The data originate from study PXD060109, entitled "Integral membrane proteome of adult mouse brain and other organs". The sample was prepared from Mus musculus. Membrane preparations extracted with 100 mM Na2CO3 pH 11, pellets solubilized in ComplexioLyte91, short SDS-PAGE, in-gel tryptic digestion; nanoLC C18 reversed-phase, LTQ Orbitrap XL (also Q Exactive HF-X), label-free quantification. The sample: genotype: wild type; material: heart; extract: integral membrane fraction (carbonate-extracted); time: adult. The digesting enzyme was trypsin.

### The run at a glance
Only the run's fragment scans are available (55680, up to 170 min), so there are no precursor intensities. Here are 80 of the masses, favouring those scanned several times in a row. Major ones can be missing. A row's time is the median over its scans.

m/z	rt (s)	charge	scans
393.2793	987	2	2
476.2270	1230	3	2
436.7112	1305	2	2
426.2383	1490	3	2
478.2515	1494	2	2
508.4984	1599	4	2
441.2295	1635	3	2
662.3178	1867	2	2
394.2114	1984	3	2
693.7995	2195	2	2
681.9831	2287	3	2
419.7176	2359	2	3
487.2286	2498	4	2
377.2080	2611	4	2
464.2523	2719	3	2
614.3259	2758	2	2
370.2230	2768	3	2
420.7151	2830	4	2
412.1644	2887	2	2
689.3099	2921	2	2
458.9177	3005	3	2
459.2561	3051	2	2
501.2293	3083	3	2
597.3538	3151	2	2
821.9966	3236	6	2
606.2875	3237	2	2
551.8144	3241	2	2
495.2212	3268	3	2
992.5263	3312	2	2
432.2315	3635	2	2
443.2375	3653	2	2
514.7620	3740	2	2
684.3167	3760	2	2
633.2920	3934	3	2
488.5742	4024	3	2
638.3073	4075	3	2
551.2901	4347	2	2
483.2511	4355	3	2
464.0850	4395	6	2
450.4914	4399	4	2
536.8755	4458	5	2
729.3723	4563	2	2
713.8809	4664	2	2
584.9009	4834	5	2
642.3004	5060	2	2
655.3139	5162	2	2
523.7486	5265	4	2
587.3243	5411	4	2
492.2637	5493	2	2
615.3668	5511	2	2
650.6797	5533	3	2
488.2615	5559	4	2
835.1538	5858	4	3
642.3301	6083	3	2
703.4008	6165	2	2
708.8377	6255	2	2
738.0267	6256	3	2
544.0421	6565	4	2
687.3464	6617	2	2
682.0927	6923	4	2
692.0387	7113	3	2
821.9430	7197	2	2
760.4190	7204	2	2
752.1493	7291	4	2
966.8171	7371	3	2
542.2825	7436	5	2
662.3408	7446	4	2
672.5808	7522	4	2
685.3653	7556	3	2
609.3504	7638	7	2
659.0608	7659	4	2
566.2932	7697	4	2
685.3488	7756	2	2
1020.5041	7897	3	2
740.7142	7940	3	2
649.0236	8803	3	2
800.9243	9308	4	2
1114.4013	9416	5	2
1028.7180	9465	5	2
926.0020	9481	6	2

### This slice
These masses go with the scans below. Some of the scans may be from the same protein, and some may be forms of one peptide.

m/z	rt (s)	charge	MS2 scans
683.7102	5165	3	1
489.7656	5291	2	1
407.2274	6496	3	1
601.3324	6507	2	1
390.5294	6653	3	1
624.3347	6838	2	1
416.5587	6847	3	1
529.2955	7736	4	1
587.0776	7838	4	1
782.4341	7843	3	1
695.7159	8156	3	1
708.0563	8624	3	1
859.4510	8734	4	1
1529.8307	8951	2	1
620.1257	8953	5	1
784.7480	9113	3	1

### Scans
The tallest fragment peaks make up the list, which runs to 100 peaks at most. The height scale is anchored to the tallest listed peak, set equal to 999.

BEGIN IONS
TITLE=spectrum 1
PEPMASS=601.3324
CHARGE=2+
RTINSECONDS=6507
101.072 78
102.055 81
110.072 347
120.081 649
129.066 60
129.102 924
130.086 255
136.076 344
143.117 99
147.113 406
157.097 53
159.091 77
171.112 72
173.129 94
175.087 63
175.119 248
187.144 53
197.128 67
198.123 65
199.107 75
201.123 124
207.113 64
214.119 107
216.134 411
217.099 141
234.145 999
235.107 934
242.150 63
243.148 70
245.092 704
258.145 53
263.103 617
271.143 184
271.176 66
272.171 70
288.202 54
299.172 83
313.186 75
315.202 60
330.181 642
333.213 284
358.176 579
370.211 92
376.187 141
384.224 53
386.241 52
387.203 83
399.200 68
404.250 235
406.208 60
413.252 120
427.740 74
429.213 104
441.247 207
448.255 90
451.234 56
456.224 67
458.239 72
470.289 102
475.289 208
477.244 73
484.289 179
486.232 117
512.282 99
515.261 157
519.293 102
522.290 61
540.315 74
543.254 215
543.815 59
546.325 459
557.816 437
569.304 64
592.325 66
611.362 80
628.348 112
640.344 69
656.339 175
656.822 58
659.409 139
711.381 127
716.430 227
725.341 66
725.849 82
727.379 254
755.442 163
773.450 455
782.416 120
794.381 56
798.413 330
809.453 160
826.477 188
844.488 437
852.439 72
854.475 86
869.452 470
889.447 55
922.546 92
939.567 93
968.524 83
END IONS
Peptide candidates:
* D(-h2o)FLAGGIAAAVSK: 70%
Assigned peaks: 101.072 int AG-CO, 120.081 immonium F, 129.066 int AG, 129.102 y1-H2O, 130.086 y1-NH3, 143.117 int GI-CO, 147.113 y1, 171.112 int GI, 214.119 int AAA, 216.134 y2-H2O, 217.099 a2, 234.145 y2, 242.150 int LAG, 245.092 b2, 258.145 int AVS, 299.172 int LAGG, 313.186 int GIAA, 315.202 y3-H2O, 330.181 a3, 333.213 y3, 358.176 b3, 386.241 y4-H2O, 404.250 y4, 429.213 b4, 458.239 a5, 470.289 y11-H2O 2+, 475.289 y5, 486.232 b5, 515.261 a6, 543.254 b6, 543.815 y12-H2O 2+, 546.325 y6, 592.325 prec-H2O 2+, 628.348 a7, 656.339 b7, 659.409 y7, 716.430 y8, 727.379 b8, 755.442 y9-H2O, 773.450 y9, 798.413 b9, 826.477 y10-H2O, 844.488 y10, 869.452 b10, 939.567 y11-H2O, 968.524 b11

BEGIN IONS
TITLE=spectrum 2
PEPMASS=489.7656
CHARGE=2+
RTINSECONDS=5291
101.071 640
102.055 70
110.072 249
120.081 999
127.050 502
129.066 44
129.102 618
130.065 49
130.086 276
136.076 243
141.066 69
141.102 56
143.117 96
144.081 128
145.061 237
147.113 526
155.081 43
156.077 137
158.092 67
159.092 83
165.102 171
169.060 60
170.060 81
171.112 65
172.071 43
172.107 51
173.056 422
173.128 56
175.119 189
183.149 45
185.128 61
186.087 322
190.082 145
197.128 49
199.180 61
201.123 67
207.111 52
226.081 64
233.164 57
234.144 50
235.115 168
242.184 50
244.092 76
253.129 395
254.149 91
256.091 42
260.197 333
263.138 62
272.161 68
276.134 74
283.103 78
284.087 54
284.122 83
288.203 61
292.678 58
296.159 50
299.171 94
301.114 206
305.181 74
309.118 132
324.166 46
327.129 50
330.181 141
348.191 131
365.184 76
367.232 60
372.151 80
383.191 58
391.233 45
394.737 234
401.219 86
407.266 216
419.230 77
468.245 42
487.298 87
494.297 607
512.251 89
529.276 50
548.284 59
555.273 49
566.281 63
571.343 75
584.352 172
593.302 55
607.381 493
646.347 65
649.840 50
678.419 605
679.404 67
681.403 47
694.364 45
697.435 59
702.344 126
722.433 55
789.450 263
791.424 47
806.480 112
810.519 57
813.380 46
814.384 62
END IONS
Peptide candidates:
* GDQALSFLK: 99%
Assigned peaks: 101.071 immonium Q, 120.081 immonium F, 129.102 y1-H2O, 130.086 y1-NH3, 145.061 a2, 147.113 y1, 173.056 b2, 173.128 int LS-CO, 185.128 int AL, 201.123 int LS, 242.184 y2-H2O, 244.092 int DQ, 254.149 int ALS-H2O, 260.197 y2, 272.161 int ALS, 283.103 b3-H2O, 284.087 b3-NH3, 301.114 b3, 330.181 int LSF-H2O, 348.191 int LSF, 372.151 b4, 394.737 y7-H2O 2+, 407.266 y3, 419.230 int ALSF, 494.297 y4, 607.381 y5, 678.419 y6, 789.450 y7-NH3, 806.480 y7

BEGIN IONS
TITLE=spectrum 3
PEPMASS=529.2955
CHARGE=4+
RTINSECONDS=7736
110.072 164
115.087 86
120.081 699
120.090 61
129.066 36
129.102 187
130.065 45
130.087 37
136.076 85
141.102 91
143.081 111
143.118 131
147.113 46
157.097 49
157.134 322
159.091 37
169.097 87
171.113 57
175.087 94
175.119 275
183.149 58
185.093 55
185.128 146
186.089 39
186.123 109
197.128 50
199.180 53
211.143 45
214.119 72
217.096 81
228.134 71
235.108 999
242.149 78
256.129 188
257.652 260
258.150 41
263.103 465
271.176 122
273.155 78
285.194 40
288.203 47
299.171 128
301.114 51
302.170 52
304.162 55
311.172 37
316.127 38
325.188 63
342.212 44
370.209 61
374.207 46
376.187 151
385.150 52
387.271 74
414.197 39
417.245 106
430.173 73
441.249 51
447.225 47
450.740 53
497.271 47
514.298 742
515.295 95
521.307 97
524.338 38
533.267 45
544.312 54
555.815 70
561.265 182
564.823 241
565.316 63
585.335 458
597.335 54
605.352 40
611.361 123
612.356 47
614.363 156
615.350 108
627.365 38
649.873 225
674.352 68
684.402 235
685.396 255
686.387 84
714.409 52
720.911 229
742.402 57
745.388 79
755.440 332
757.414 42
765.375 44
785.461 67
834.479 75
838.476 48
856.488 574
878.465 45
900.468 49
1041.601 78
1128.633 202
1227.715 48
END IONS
Peptide candidates:
* DFLAGGIAAAVSK(cam)TAVAPIER: 90%
Assigned peaks: 115.087 int AA-CO, 120.081 immonium F, 129.066 int AG, 141.102 int AP-CO, 143.081 int AA, 143.118 int GI-CO, 157.134 int LA-CO, 169.097 int AP, 171.113 int GI, 175.119 y1, 183.149 int PI-CO, 185.128 int LA, 186.089 int AGG, 211.143 int PI, 214.119 int AAA, 228.134 int GGI, 235.108 a2, 242.149 int LAG, 257.652 y4 2+, 263.103 b2, 273.155 int SK(cam), 299.171 int LAGG, 304.162 y2, 376.187 b3, 417.245 y3, 447.225 b4, 497.271 y4-NH3, 514.298 y4, 521.307 y9 2+, 555.815 y10-H2O 2+, 561.265 b6, 564.823 y10 2+, 585.335 y5, 605.352 y11-H2O 2+, 614.363 y11 2+, 649.873 y12 2+, 674.352 b7, 684.402 y6, 685.396 y13 2+, 720.911 y14 2+, 745.388 b8, 755.440 y7, 834.479 y17 2+, 838.476 y8-H2O, 856.488 y8, 1041.601 y9, 1128.633 y10, 1227.715 y11

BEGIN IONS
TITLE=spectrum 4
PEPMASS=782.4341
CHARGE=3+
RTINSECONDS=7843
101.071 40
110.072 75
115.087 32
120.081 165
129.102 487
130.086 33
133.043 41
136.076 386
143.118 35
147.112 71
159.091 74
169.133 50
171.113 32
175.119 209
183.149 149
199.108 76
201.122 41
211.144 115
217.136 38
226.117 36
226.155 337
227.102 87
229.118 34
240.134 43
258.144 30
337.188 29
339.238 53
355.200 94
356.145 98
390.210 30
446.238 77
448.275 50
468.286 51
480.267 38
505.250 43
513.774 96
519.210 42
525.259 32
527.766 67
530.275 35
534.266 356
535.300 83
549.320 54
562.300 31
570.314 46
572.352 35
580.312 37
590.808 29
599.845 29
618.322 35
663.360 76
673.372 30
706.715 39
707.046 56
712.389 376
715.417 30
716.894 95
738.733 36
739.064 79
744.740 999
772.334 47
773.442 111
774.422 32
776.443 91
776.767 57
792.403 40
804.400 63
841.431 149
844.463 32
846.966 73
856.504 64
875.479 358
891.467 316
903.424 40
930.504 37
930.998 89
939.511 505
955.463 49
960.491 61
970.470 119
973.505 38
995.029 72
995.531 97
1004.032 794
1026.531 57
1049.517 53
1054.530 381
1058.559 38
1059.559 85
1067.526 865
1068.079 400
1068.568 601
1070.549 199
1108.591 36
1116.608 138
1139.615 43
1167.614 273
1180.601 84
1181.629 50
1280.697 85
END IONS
Peptide candidates:
* IPKEQGFLSFWRGNLANVIR: 99%
Assigned peaks: 101.071 immonium Q, 120.081 immonium F, 159.091 immonium W, 175.119 y1, 183.149 a2, 211.144 b2, 337.188 int PKE-H2O, 339.238 b3, 355.200 int PKE, 446.238 int QGFL, 468.286 b4, 572.352 y5, 599.845 y10 2+, 673.372 y11 2+, 716.894 y12 2+, 744.740 y19 3+, 773.442 y13 2+, 776.767 prec-NH3 3+, 846.966 y14 2+, 856.504 y8, 875.479 y15 2+, 930.504 y16-H2O 2+, 930.998 y16-NH3 2+, 939.511 y16 2+, 995.029 y17-H2O 2+, 995.531 y17-NH3 2+, 1004.032 y17 2+, 1059.559 y18-NH3 2+, 1068.079 y18 2+, 1116.608 y19 2+
Likely also present: VGQHLGALDYLLPEEYTSTLK, 3+, precursor 783.08. Ions: 147.112 y1, 448.275 y4, 535.300 b5, 549.320 y5, 663.360 b7, 712.389 y6, 776.443 b8, 841.431 y7, 891.467 b9, 970.470 y8, 1054.530 b10, 1067.526 y9, 1167.614 b11, 1280.697 b12

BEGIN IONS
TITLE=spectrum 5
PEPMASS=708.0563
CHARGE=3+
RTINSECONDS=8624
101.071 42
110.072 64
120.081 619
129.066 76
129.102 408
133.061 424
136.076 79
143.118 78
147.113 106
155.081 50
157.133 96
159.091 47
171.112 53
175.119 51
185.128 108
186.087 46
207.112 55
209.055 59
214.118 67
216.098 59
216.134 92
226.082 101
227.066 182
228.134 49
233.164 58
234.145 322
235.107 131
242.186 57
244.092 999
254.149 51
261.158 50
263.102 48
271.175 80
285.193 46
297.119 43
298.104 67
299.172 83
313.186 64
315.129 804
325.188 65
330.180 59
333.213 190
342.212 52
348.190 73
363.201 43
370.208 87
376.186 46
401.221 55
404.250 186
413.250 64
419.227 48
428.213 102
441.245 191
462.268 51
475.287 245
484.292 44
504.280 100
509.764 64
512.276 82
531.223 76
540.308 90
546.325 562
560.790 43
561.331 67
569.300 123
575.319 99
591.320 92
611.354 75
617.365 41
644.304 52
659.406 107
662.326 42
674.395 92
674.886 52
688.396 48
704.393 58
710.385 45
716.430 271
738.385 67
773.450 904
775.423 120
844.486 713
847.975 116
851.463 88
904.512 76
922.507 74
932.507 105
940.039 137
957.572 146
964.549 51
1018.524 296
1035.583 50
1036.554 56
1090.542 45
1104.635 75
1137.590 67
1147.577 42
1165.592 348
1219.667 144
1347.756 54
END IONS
Peptide candidates:
* DQALSFLKDFLAGGIAAAVSK: 99%
Assigned peaks: 101.071 immonium Q, 120.081 immonium F, 129.066 int AG, 129.102 y1-H2O, 143.118 int GI-CO, 147.113 y1, 157.133 int AL-CO, 171.112 int GI, 185.128 int AL, 186.087 int AGG, 207.112 int SF-CO, 214.118 int AAA, 216.098 a2, 216.134 y2-H2O, 226.082 b2-H2O, 227.066 b2-NH3, 228.134 int GGI, 233.164 int FL-CO, 234.145 y2, 235.107 int SF, 242.186 int LK, 244.092 b2, 261.158 int FL, 263.102 int DF, 297.119 b3-H2O, 298.104 b3-NH3, 299.172 int LAGG, 313.186 int QAL, 315.129 b3, 330.180 int LSF-H2O, 333.213 y3, 348.190 int LSF, 376.186 int DFL, 404.250 y4, 419.227 int ALSF, 428.213 b4, 475.287 y5, 504.280 int FLKD, 509.764 b9 2+, 546.325 y6, 644.304 b6-H2O, 659.406 y7, 716.430 y8, 773.450 y9, 844.486 y10, 847.975 y17 2+, 904.512 y18 2+, 940.039 y19 2+, 957.572 y11, 1018.524 b9, 1104.635 y12, 1137.590 a10, 1147.577 b10-H2O, 1165.592 b10, 1219.667 y13, 1347.756 y14

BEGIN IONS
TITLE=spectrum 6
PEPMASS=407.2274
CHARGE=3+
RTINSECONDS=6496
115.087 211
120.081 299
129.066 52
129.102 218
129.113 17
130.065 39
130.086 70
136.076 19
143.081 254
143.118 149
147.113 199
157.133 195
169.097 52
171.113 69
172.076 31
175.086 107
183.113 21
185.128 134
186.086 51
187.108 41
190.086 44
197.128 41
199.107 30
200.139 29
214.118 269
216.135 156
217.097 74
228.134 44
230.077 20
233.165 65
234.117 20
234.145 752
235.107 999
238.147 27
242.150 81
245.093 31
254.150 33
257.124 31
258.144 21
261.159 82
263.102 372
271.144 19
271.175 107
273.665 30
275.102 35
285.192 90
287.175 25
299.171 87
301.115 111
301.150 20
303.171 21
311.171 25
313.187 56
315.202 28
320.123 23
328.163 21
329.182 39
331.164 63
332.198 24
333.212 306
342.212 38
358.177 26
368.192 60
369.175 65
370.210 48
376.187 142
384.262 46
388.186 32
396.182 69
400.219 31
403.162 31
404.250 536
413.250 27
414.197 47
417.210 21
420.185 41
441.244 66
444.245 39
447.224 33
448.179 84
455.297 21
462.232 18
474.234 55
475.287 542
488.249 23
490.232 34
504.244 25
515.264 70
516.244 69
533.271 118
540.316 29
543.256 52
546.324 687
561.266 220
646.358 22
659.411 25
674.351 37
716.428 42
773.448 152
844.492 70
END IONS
Relative to scan 3, this peptide measures about 894.49 Da lighter. The peaks in common include scan 3's b2, b3, b4, b6 and b7. Moved by the same mass, divided by the ion's charge: scan 3's y9 to 147.113 (y1 here), y10 to 234.145 (y2 here), y11 to 333.212 (y3 here), y13 2+ to 238.147 (y5 2+ here), y14 2+ to 273.665 (y6 2+ here).
Peptide candidates:
* DFLAGGIAAAVSK: 99%
Assigned peaks: 115.087 int AA-CO, 120.081 immonium F, 129.066 int AG, 129.102 y1-H2O, 130.086 y1-NH3, 143.081 int AA, 143.118 int GI-CO, 147.113 y1, 157.133 int LA-CO, 169.097 int VS-H2O, 171.113 int GI, 185.128 int LA, 186.086 int AGG, 187.108 int VS, 214.118 int AAA, 216.135 y2-H2O, 228.134 int GGI, 233.165 int FL-CO, 234.145 y2, 235.107 a2, 238.147 y5 2+, 242.150 int LAG, 245.093 b2-H2O, 258.144 int AVS, 261.159 int FL, 263.102 b2, 273.665 y6 2+, 299.171 int LAGG, 313.187 int GIAA, 315.202 y3-H2O, 329.182 int AAVS, 332.198 int FLA, 333.212 y3, 358.177 b3-H2O, 376.187 b3, 404.250 y4, 447.224 b4, 475.287 y5, 504.244 b5, 533.271 a6, 543.256 b6-H2O, 546.324 y6, 561.266 b6, 646.358 a7, 659.411 y7, 674.351 b7, 716.428 y8, 773.448 y9, 844.492 y10

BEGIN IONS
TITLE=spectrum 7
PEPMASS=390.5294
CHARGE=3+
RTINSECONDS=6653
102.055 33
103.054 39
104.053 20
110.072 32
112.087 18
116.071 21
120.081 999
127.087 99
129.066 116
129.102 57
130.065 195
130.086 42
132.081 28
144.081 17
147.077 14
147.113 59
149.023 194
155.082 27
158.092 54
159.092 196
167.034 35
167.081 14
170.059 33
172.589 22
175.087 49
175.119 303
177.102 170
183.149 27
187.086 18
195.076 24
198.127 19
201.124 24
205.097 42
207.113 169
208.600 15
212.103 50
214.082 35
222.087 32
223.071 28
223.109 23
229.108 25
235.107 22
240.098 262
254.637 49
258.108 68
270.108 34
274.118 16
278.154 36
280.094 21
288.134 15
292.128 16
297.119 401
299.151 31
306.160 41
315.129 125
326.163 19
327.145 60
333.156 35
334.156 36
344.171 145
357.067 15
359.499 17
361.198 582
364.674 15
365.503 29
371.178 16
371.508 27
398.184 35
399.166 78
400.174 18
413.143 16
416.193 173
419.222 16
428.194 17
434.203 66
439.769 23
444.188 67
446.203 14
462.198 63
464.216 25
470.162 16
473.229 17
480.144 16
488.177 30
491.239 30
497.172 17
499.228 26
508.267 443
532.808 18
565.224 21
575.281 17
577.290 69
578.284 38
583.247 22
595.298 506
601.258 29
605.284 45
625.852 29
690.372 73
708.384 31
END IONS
Peptide candidates:
* EQGFLSFWR: 99%
Assigned peaks: 102.055 a1, 112.087 immonium R-NH3, 120.081 immonium F, 158.092 y1-NH3, 159.092 immonium W, 172.589 y2-NH3 2+, 175.119 y1, 177.102 int GF-CO, 201.124 int LS, 205.097 int GF, 207.113 int SF-CO, 235.107 int SF, 240.098 b2-H2O, 254.637 y3 2+, 258.108 b2, 297.119 b3-H2O, 306.160 int FW-CO, 315.129 b3, 333.156 int QGF, 334.156 int FW, 344.171 y2-NH3, 361.198 y2, 419.222 y6-H2O 2+, 434.203 a4, 444.188 b4-H2O, 462.198 b4, 491.239 y3-NH3, 508.267 y3, 575.281 b5, 577.290 y4-H2O, 595.298 y4, 690.372 y5-H2O, 708.384 y5

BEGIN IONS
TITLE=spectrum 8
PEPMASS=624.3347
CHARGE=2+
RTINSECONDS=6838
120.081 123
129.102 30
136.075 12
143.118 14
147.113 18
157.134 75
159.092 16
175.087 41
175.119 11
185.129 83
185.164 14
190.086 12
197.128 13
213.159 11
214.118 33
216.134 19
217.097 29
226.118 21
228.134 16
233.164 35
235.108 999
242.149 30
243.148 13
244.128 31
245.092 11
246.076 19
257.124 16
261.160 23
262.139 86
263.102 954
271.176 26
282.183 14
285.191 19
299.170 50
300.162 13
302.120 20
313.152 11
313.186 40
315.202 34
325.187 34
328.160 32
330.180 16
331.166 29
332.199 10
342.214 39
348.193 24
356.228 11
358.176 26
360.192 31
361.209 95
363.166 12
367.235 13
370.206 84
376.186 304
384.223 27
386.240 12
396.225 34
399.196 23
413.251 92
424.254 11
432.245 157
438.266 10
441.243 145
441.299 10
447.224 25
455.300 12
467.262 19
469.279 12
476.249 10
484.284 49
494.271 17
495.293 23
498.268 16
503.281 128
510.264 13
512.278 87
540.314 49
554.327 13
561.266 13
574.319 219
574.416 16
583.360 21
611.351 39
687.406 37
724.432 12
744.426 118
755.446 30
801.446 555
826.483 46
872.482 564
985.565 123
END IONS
Compared with scan 6, the neutral mass is about 27.99 Da heavier. The peaks in common include that scan's b2, b3, b4, b6 and y1. Moved by the same mass: that scan's y2 to 262.139, y3 to 361.209, y4 to 432.245, y5 to 503.281, y6 to 574.319.
Peptide candidates:
* DFLAGGIAAAVS(fo)K: 90%
Assigned peaks: 120.081 immonium F, 129.102 y1-H2O, 147.113 y1, 157.134 int LA-CO, 185.129 int LA, 214.118 int AAA, 228.134 int GGI, 233.164 int FL-CO, 235.108 a2, 242.149 int LAG, 244.128 y2-H2O, 245.092 b2-H2O, 261.160 int FL, 262.139 y2, 263.102 b2, 299.170 int LAGG, 313.186 int GIAA, 332.199 int FLA, 348.193 a3, 358.176 b3-H2O, 361.209 y3, 376.186 b3, 432.245 y4, 447.224 b4, 484.284 y11-H2O 2+, 503.281 y5, 561.266 b6, 574.319 y6, 687.406 y7, 744.426 y8, 801.446 y9, 872.482 y10, 985.565 y11

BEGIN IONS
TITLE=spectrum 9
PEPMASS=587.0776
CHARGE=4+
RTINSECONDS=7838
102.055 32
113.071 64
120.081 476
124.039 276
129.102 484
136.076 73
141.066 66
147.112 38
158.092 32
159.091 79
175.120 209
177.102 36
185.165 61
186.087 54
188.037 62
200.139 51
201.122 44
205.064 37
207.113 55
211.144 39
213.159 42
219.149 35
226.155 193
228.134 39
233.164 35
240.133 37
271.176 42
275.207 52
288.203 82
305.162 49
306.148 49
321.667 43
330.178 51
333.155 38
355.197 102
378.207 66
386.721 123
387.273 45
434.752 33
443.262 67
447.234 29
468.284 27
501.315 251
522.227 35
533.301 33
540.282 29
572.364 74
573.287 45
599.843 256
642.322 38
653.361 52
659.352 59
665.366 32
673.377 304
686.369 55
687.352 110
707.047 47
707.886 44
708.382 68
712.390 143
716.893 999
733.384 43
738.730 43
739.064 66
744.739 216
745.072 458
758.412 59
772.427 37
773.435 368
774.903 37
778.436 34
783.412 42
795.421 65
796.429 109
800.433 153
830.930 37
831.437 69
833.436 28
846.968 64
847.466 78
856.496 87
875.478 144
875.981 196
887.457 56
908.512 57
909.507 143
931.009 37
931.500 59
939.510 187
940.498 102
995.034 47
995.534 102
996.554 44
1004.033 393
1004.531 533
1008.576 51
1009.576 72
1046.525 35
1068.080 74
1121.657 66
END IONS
The same neutral mass as scan 4, in a different charge state and at about the same time. Recurring here: scan 4's y12 2+, y13 2+, y14 2+, y15 2+, y16 2+, y17 2+, y18 2+ and y19 3+.
Peptide candidates:
* IPKEQGFLSFWRGNLANVIR: 99%
Assigned peaks: 102.055 immonium E, 120.081 immonium F, 158.092 y1-NH3, 159.091 immonium W, 175.120 y1, 185.165 int VI-CO, 186.087 int QG, 200.139 int NL-CO, 201.122 int LS, 211.144 b2, 213.159 int VI, 226.155 int PK, 228.134 int NL, 271.176 y2-NH3, 288.203 y2, 333.155 int QGF, 355.197 int PKE, 387.273 y3, 468.284 b4, 501.315 y4, 599.843 y10 2+, 653.361 b6, 673.377 y11 2+, 707.886 y12-H2O 2+, 708.382 y12-NH3 2+, 712.390 y18 3+, 716.893 y12 2+, 744.739 y19 3+, 745.072 y19 3+ 13C, 773.435 y13 2+, 783.412 b7-NH3, 800.433 b7, 830.930 b14 2+, 831.437 b14 2+ 13C, 846.968 y14 2+, 847.466 y14 2+ 13C, 856.496 y8, 875.478 y15 2+, 875.981 y15 2+ 13C, 931.009 y16-NH3 2+, 939.510 y16 2+, 995.034 y17-H2O 2+, 995.534 y17-H2O 2+ 13C, 1004.033 y17 2+, 1004.531 y17 2+ 13C, 1068.080 y18 2+

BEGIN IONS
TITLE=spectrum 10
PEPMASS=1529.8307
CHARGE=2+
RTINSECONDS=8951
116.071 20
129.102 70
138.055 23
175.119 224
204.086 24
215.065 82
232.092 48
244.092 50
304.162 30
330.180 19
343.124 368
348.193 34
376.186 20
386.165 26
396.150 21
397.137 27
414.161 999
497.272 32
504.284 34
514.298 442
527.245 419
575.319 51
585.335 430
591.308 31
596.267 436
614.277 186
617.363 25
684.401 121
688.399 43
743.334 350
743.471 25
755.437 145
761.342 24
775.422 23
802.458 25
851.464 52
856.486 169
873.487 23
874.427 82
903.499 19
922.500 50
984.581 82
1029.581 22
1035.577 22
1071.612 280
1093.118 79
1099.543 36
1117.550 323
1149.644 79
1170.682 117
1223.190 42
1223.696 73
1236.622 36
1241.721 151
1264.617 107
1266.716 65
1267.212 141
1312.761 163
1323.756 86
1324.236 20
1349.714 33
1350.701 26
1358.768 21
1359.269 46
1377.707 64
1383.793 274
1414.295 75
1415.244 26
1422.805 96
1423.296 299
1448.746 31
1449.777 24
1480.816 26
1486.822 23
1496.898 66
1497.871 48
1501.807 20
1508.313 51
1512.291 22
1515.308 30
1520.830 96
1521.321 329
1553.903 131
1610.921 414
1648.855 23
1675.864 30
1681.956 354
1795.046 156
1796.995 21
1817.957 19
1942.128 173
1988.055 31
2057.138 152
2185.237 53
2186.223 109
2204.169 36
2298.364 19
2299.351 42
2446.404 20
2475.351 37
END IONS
Relative to scan 3, this peptide measures about 944.49 Da heavier. The peaks in common include that scan's y1, y2, y4, y5, y6, y7 and y8.
Peptide candidates:
* (ac)-GDQALSFLKDFLAGGIAAAVSKTAVAPIER: 99%
Assigned peaks: 175.119 y1, 215.065 b2, 244.092 int DQ, 304.162 y2, 330.180 int LSF-H2O, 343.124 b3, 348.193 int LSF, 376.186 int DFL, 386.165 a4, 396.150 b4-H2O, 397.137 b4-NH3, 414.161 b4, 497.272 y4-NH3, 504.284 int FLKD, 514.298 y4, 527.245 b5, 585.335 y5, 596.267 b6-H2O, 614.277 b6, 684.401 y6, 743.334 b7-H2O, 755.437 y7, 761.342 b7, 856.486 y8, 874.427 b8, 984.581 y9, 1071.612 y10, 1093.118 y22 2+, 1099.543 b10-H2O, 1117.550 b10, 1170.682 y11, 1223.190 y24 2+, 1223.696 y12-H2O, 1236.622 a11, 1241.721 y12, 1264.617 b11, 1266.716 y25 2+, 1267.212 y25 2+ 13C, 1312.761 y13, 1349.714 a12, 1358.768 y27 2+, 1359.269 y27 2+ 13C, 1377.707 b12, 1383.793 y14, 1414.295 y28-NH3 2+, 1422.805 y28 2+, 1423.296 y28 2+ 13C, 1448.746 b13, 1496.898 y15, 1520.830 prec-H2O 2+, 1521.321 prec-NH3 2+, 1553.903 y16, 1610.921 y17, 1675.864 b16, 1681.956 y18, 1795.046 y19, 1817.957 b18, 1942.128 y20, 1988.055 b20, 2057.138 y21, 2185.237 y22, 2186.223 y22 13C

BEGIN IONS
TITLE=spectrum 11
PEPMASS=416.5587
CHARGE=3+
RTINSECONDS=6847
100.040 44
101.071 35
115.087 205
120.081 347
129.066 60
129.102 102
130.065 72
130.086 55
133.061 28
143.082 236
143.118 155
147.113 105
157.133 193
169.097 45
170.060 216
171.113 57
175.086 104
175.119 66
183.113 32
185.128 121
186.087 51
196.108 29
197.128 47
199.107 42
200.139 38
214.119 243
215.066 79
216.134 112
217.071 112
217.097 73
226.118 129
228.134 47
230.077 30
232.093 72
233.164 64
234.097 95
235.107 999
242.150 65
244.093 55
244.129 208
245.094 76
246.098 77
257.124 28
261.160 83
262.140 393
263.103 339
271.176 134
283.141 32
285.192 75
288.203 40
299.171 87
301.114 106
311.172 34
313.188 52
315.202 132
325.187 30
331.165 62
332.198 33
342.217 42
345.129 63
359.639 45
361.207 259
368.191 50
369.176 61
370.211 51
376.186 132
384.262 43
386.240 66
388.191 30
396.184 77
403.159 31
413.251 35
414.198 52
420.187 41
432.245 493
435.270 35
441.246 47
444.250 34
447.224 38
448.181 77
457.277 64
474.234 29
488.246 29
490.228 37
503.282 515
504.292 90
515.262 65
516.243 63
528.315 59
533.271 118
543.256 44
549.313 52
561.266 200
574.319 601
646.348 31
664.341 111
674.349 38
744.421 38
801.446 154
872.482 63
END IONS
The same neutral mass as scan 8, at another charge and at about the same time. Shared peaks include that scan's y2, y3, y4, y5, y6, y8, y9 and y10.
Peptide candidates:
* DFLAGGIAAAVS(fo)K: 90%
Assigned peaks: 101.071 int AG-CO, 115.087 int AA-CO, 120.081 immonium F, 129.066 int AG, 129.102 y1-H2O, 130.086 y1-NH3, 143.082 int AA, 143.118 int GI-CO, 147.113 y1, 157.133 int LA-CO, 171.113 int GI, 185.128 int LA, 186.087 int AGG, 214.119 int AAA, 228.134 int GGI, 233.164 int FL-CO, 235.107 a2, 242.150 int LAG, 244.129 y2-H2O, 245.094 b2-H2O, 261.160 int FL, 262.140 y2, 263.103 b2, 299.171 int LAGG, 313.188 int GIAA, 332.198 int FLA, 361.207 y3, 376.186 b3, 432.245 y4, 447.224 b4, 503.282 y5, 533.271 a6, 543.256 b6-H2O, 561.266 b6, 574.319 y6, 674.349 b7, 744.421 y8, 801.446 y9, 872.482 y10

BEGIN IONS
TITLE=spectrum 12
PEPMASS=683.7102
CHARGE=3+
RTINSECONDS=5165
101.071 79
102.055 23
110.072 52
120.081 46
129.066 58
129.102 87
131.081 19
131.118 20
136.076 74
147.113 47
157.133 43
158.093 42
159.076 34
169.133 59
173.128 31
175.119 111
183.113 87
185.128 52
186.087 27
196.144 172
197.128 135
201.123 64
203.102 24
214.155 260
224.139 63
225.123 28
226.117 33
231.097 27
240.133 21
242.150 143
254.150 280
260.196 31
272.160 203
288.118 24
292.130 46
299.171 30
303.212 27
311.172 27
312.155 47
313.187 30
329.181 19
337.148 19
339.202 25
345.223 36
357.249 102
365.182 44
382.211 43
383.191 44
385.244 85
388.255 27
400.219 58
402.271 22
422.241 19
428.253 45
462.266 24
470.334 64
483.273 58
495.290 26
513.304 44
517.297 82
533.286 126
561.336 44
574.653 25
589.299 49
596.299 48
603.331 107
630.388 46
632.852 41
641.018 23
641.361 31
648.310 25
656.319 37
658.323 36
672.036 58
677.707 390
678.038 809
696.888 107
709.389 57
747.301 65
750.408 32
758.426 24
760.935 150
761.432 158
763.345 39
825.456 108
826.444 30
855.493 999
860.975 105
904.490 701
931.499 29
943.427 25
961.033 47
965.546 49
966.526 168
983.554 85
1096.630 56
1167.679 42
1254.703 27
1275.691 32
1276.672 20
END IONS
Peptide candidates:
* QISAEKQYK(me3)GIIDC(cam)VVR: 85%
Assigned peaks: 101.071 a1, 102.055 immonium E, 131.081 int SA-CO, 136.076 immonium Y, 158.093 y1-NH3, 159.076 int SA, 173.128 int IS-CO, 175.119 y1, 183.113 int IS-H2O, 201.123 int IS, 214.155 a2, 224.139 b2-H2O, 225.123 b2-NH3, 242.150 b2, 254.150 int ISA-H2O, 272.160 int ISA, 288.118 int SAE, 292.130 int QY, 311.172 b3-H2O, 312.155 b3-NH3, 329.181 b3, 382.211 b4-H2O, 383.191 b4-NH3, 400.219 b4, 533.286 y4, 603.331 y15 3+, 632.852 y10 2+, 648.310 y5, 677.707 prec-H2O 3+, 678.038 prec-NH3 3+, 696.888 y11 2+, 750.408 b13-NH3 2+, 760.935 y12 2+, 761.432 y12 2+ 13C, 825.456 y13 2+, 860.975 y14 2+, 904.490 y15 2+, 931.499 y8, 961.033 y16 2+

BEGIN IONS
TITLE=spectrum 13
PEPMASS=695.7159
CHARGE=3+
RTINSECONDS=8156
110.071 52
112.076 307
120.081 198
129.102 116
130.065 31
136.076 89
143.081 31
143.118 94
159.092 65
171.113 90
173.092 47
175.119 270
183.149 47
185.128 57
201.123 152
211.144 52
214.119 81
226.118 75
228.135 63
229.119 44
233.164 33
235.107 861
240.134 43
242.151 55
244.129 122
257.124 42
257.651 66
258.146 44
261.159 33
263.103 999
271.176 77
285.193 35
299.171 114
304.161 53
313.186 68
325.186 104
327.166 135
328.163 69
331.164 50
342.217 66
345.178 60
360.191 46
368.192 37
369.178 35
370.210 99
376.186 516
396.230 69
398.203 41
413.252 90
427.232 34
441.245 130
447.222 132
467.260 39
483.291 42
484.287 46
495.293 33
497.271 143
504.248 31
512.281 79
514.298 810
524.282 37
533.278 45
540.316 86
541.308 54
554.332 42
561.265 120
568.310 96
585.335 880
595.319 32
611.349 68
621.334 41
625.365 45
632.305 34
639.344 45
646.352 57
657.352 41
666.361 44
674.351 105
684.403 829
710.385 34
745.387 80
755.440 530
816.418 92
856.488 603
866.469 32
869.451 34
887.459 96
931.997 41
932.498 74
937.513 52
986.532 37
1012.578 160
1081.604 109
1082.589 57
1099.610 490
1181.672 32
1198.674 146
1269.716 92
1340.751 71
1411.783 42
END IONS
Relative to scan 3, this peptide measures about 29.03 Da lighter. Shared peaks include scan 3's y1, y2, y4, y4 2+, y5, y6, y7 and y8. Shifted by that mass: scan 3's y9 to 1012.578, y10 to 1099.610, y11 to 1198.674.
Peptide candidates:
* DFLAGGIAAAVSK(fo)TAVAPIER: 90%
Assigned peaks: 120.081 immonium F, 143.081 int AA, 143.118 int GI-CO, 171.113 int GI, 173.092 int TA, 175.119 y1, 183.149 int PI-CO, 185.128 int LA, 211.144 int PI, 214.119 int AAA, 226.118 int SK(fo)-H2O, 228.135 int GGI, 233.164 int FL-CO, 235.107 a2, 240.134 int K(fo)T-H2O, 242.151 int LAG, 244.129 int SK(fo), 257.651 y4 2+, 258.146 int K(fo)T, 261.159 int FL, 263.103 b2, 299.171 int LAGG, 304.161 y2, 313.186 int GIAA, 327.166 int SK(fo)T-H2O, 345.178 int SK(fo)T, 376.186 b3, 447.222 b4, 497.271 y4-NH3, 504.248 b5, 514.298 y4, 541.308 y10-H2O 2+, 561.265 b6, 568.310 y5-NH3, 585.335 y5, 646.352 a7, 674.351 b7, 684.403 y6, 745.387 b8, 755.440 y7, 816.418 b9, 856.488 y8, 869.451 b10-H2O, 887.459 b10, 986.532 b11, 1012.578 y9, 1081.604 y10-H2O, 1082.589 y10-NH3, 1099.610 y10, 1198.674 y11, 1269.716 y12, 1340.751 y13, 1411.783 y14

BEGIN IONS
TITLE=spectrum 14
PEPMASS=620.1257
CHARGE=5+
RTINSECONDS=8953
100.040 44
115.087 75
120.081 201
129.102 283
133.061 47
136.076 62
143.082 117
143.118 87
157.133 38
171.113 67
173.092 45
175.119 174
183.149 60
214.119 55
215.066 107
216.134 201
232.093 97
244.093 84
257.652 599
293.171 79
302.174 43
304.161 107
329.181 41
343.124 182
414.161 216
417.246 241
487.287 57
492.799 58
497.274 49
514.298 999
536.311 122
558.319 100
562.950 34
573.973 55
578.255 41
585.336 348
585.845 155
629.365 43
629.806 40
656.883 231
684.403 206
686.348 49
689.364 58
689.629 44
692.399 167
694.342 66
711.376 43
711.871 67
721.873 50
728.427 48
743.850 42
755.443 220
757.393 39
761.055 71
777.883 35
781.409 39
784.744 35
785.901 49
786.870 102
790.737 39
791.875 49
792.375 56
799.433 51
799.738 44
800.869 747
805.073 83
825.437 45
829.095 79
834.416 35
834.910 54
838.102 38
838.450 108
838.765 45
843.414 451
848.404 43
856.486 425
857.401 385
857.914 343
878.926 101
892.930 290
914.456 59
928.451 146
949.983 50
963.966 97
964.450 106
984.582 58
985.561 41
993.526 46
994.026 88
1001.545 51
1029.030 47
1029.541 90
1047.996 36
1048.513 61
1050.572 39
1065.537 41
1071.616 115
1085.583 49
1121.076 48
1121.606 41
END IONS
Relative to scan 10, the neutral mass is about 37.95 Da heavier. The peaks in common include that scan's y2, y4, y5, y6, y7, y8, y9 and y10.
Peptide candidates:
* GDQALS(ph)FLKDFLAGGIAAAVSKTAVAPIER: 80%
Assigned peaks: 115.087 int AA-CO, 120.081 immonium F, 143.082 int AA, 143.118 int GI-CO, 171.113 int GI, 173.092 int TA, 175.119 y1, 214.119 int AAA, 216.134 int SK, 244.093 int DQ, 257.652 y4 2+, 293.171 y5 2+, 304.161 y2, 329.181 int AAVS, 417.246 y3, 492.799 y9 2+, 497.274 y4-NH3, 514.298 y4, 536.311 y10 2+, 578.255 b10 2+, 585.336 y5, 585.845 y11 2+, 656.883 y13 2+, 684.403 y6, 692.399 y14 2+, 743.850 b13 2+, 755.443 y7, 781.409 b23 3+, 791.875 b15-H2O 2+, 792.375 b15-H2O 2+ 13C, 800.869 b15 2+, 805.073 b24 3+, 838.102 b25 3+, 848.404 b16-H2O 2+, 856.486 y8, 892.930 b17 2+, 928.451 b18 2+, 963.966 b19 2+, 984.582 y9, 1048.513 b21-NH3 2+, 1071.616 y10, 1121.076 b22 2+

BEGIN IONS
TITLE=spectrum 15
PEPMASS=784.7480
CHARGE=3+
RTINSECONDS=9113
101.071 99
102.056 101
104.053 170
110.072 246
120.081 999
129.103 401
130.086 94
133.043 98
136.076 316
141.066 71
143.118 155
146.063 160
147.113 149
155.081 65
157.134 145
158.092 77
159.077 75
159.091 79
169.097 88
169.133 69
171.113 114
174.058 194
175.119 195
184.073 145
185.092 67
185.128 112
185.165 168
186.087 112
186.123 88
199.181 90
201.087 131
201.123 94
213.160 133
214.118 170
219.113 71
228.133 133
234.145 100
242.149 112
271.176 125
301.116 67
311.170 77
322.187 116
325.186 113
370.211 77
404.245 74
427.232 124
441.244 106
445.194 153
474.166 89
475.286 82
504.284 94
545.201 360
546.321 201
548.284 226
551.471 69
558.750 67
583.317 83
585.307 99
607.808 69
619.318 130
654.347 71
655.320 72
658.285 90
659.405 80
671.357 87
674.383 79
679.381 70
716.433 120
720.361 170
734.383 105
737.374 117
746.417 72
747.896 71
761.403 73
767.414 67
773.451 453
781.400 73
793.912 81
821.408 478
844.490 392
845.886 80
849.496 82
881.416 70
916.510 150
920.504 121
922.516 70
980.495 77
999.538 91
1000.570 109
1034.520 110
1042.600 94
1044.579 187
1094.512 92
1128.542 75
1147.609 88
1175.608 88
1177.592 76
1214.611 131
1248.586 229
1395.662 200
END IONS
Against scan 5, the neutral mass is about 230.08 Da heavier. Recurring here: that scan's y2, y4, y5, y6, y7, y8, y9 and y10. Shifted by that mass: that scan's b2 to 474.166 (b4 here), b3 to 545.201 (b5 here), b4 to 658.285 (b6 here), b9 to 1248.586 (b11 here), b10 to 1395.662 (b12 here).
Peptide candidates:
* (ac)-MGDQALSFLKDFLAGGIAAAVSK: 99%
Assigned peaks: 101.071 immonium Q, 104.053 immonium M, 120.081 immonium F, 129.103 y1-H2O, 130.086 y1-NH3, 146.063 a1, 147.113 y1, 174.058 b1, 186.087 int AGG, 214.118 int AAA, 228.133 int GGI, 234.145 y2, 242.149 int LAG, 301.116 int GDQ, 404.245 y4, 474.166 b4, 475.286 y5, 504.284 int FLKD, 545.201 b5, 546.321 y6, 658.285 b6, 659.405 y7, 674.383 y14 2+, 716.433 y8, 773.451 y9, 781.400 b14-H2O 2+, 844.490 y10, 1248.586 b11, 1395.662 b12

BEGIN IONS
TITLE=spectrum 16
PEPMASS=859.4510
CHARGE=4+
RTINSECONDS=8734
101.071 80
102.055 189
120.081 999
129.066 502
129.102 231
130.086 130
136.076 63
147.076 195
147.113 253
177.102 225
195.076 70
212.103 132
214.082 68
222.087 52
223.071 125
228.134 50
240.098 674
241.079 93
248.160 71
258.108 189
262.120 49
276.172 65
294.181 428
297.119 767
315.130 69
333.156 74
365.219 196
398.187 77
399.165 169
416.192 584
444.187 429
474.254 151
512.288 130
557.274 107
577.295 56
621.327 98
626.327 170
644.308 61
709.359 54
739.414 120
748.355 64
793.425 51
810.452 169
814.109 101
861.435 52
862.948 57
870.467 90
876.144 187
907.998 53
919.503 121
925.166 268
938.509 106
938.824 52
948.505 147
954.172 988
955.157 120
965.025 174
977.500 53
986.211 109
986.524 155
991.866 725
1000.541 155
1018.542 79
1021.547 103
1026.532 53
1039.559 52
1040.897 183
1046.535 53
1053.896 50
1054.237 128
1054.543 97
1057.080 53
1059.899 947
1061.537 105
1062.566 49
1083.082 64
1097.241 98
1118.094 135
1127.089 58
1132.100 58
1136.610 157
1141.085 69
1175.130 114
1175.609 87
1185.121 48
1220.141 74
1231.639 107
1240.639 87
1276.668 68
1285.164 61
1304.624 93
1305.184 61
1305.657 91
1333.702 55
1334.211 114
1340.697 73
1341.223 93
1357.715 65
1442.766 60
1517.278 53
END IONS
Peptide candidates:
* EQGFLSFWRGNLANVIRYFPTQALNFAFK: 99%
Assigned peaks: 101.071 immonium Q, 102.055 a1, 120.081 immonium F, 129.102 y1-H2O, 130.086 y1-NH3, 136.076 immonium Y, 147.113 y1, 228.134 int NL, 240.098 b2-H2O, 241.079 b2-NH3, 258.108 b2, 262.120 int NF, 276.172 y2-H2O, 294.181 y2, 297.119 b3-H2O, 315.130 b3, 333.156 int QGF, 365.219 y3, 444.187 b4-H2O, 512.288 y4, 557.274 b5-H2O, 626.327 y5, 644.308 b6-H2O, 709.359 b12-H2O 2+, 739.414 y6, 793.425 y7-NH3, 810.452 y7, 814.109 y21 3+, 876.144 y22 3+, 907.998 y15 2+, 925.166 y23 3+, 938.509 y8, 954.172 y24 3+, 965.025 y16 2+, 986.524 b17-NH3 2+, 991.866 y25 3+, 1000.541 y17 2+, 1021.547 y9-H2O, 1039.559 y9, 1040.897 y26 3+, 1057.080 y18 2+, 1059.899 y27 3+, 1136.610 y10, 1141.085 b19-H2O 2+, 1240.639 b21-NH3 2+, 1304.624 b11-H2O, 1305.184 y22-NH3 2+

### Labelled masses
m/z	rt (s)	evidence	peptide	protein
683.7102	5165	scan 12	QISAEKQYK(me3)GIIDC(cam)VVR	Slc25a4
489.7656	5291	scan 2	GDQALSFLK	Slc25a4
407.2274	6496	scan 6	DFLAGGIAAAVSK	Slc25a4
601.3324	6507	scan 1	D(-h2o)FLAGGIAAAVSK (uncertain)	Slc25a4, if the peptide is right
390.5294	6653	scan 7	EQGFLSFWR	Slc25a4
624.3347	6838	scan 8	DFLAGGIAAAVS(fo)K	Slc25a4
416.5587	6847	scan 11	DFLAGGIAAAVS(fo)K	Slc25a4
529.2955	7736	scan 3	DFLAGGIAAAVSK(cam)TAVAPIER	Slc25a4
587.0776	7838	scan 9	IPKEQGFLSFWRGNLANVIR	Slc25a4
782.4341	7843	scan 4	IPKEQGFLSFWRGNLANVIR	Slc25a4
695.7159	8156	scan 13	DFLAGGIAAAVSK(fo)TAVAPIER	Slc25a4
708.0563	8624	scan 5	DQALSFLKDFLAGGIAAAVSK	Slc25a4
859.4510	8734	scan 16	EQGFLSFWRGNLANVIRYFPTQALNFAFK	Slc25a4
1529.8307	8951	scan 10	(ac)-GDQALSFLKDFLAGGIAAAVSKTAVAPIER	Slc25a4
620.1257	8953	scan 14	GDQALS(ph)FLKDFLAGGIAAAVSKTAVAPIER (uncertain)	Slc25a4, if the peptide is right
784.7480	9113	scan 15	(ac)-MGDQALSFLKDFLAGGIAAAVSK	Slc25a4

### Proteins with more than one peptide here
- Scans 2, 3, 4, 5, 6, 7, 8, 9, 10, 11, 12, 13, 15 and 16: 10 peptides of ADP/ATP translocase 1 (Slc25a4, P48962). These scans cover residues 1-31 and 44-92 of its 298 residues. Scans 1 and 14 may belong here too.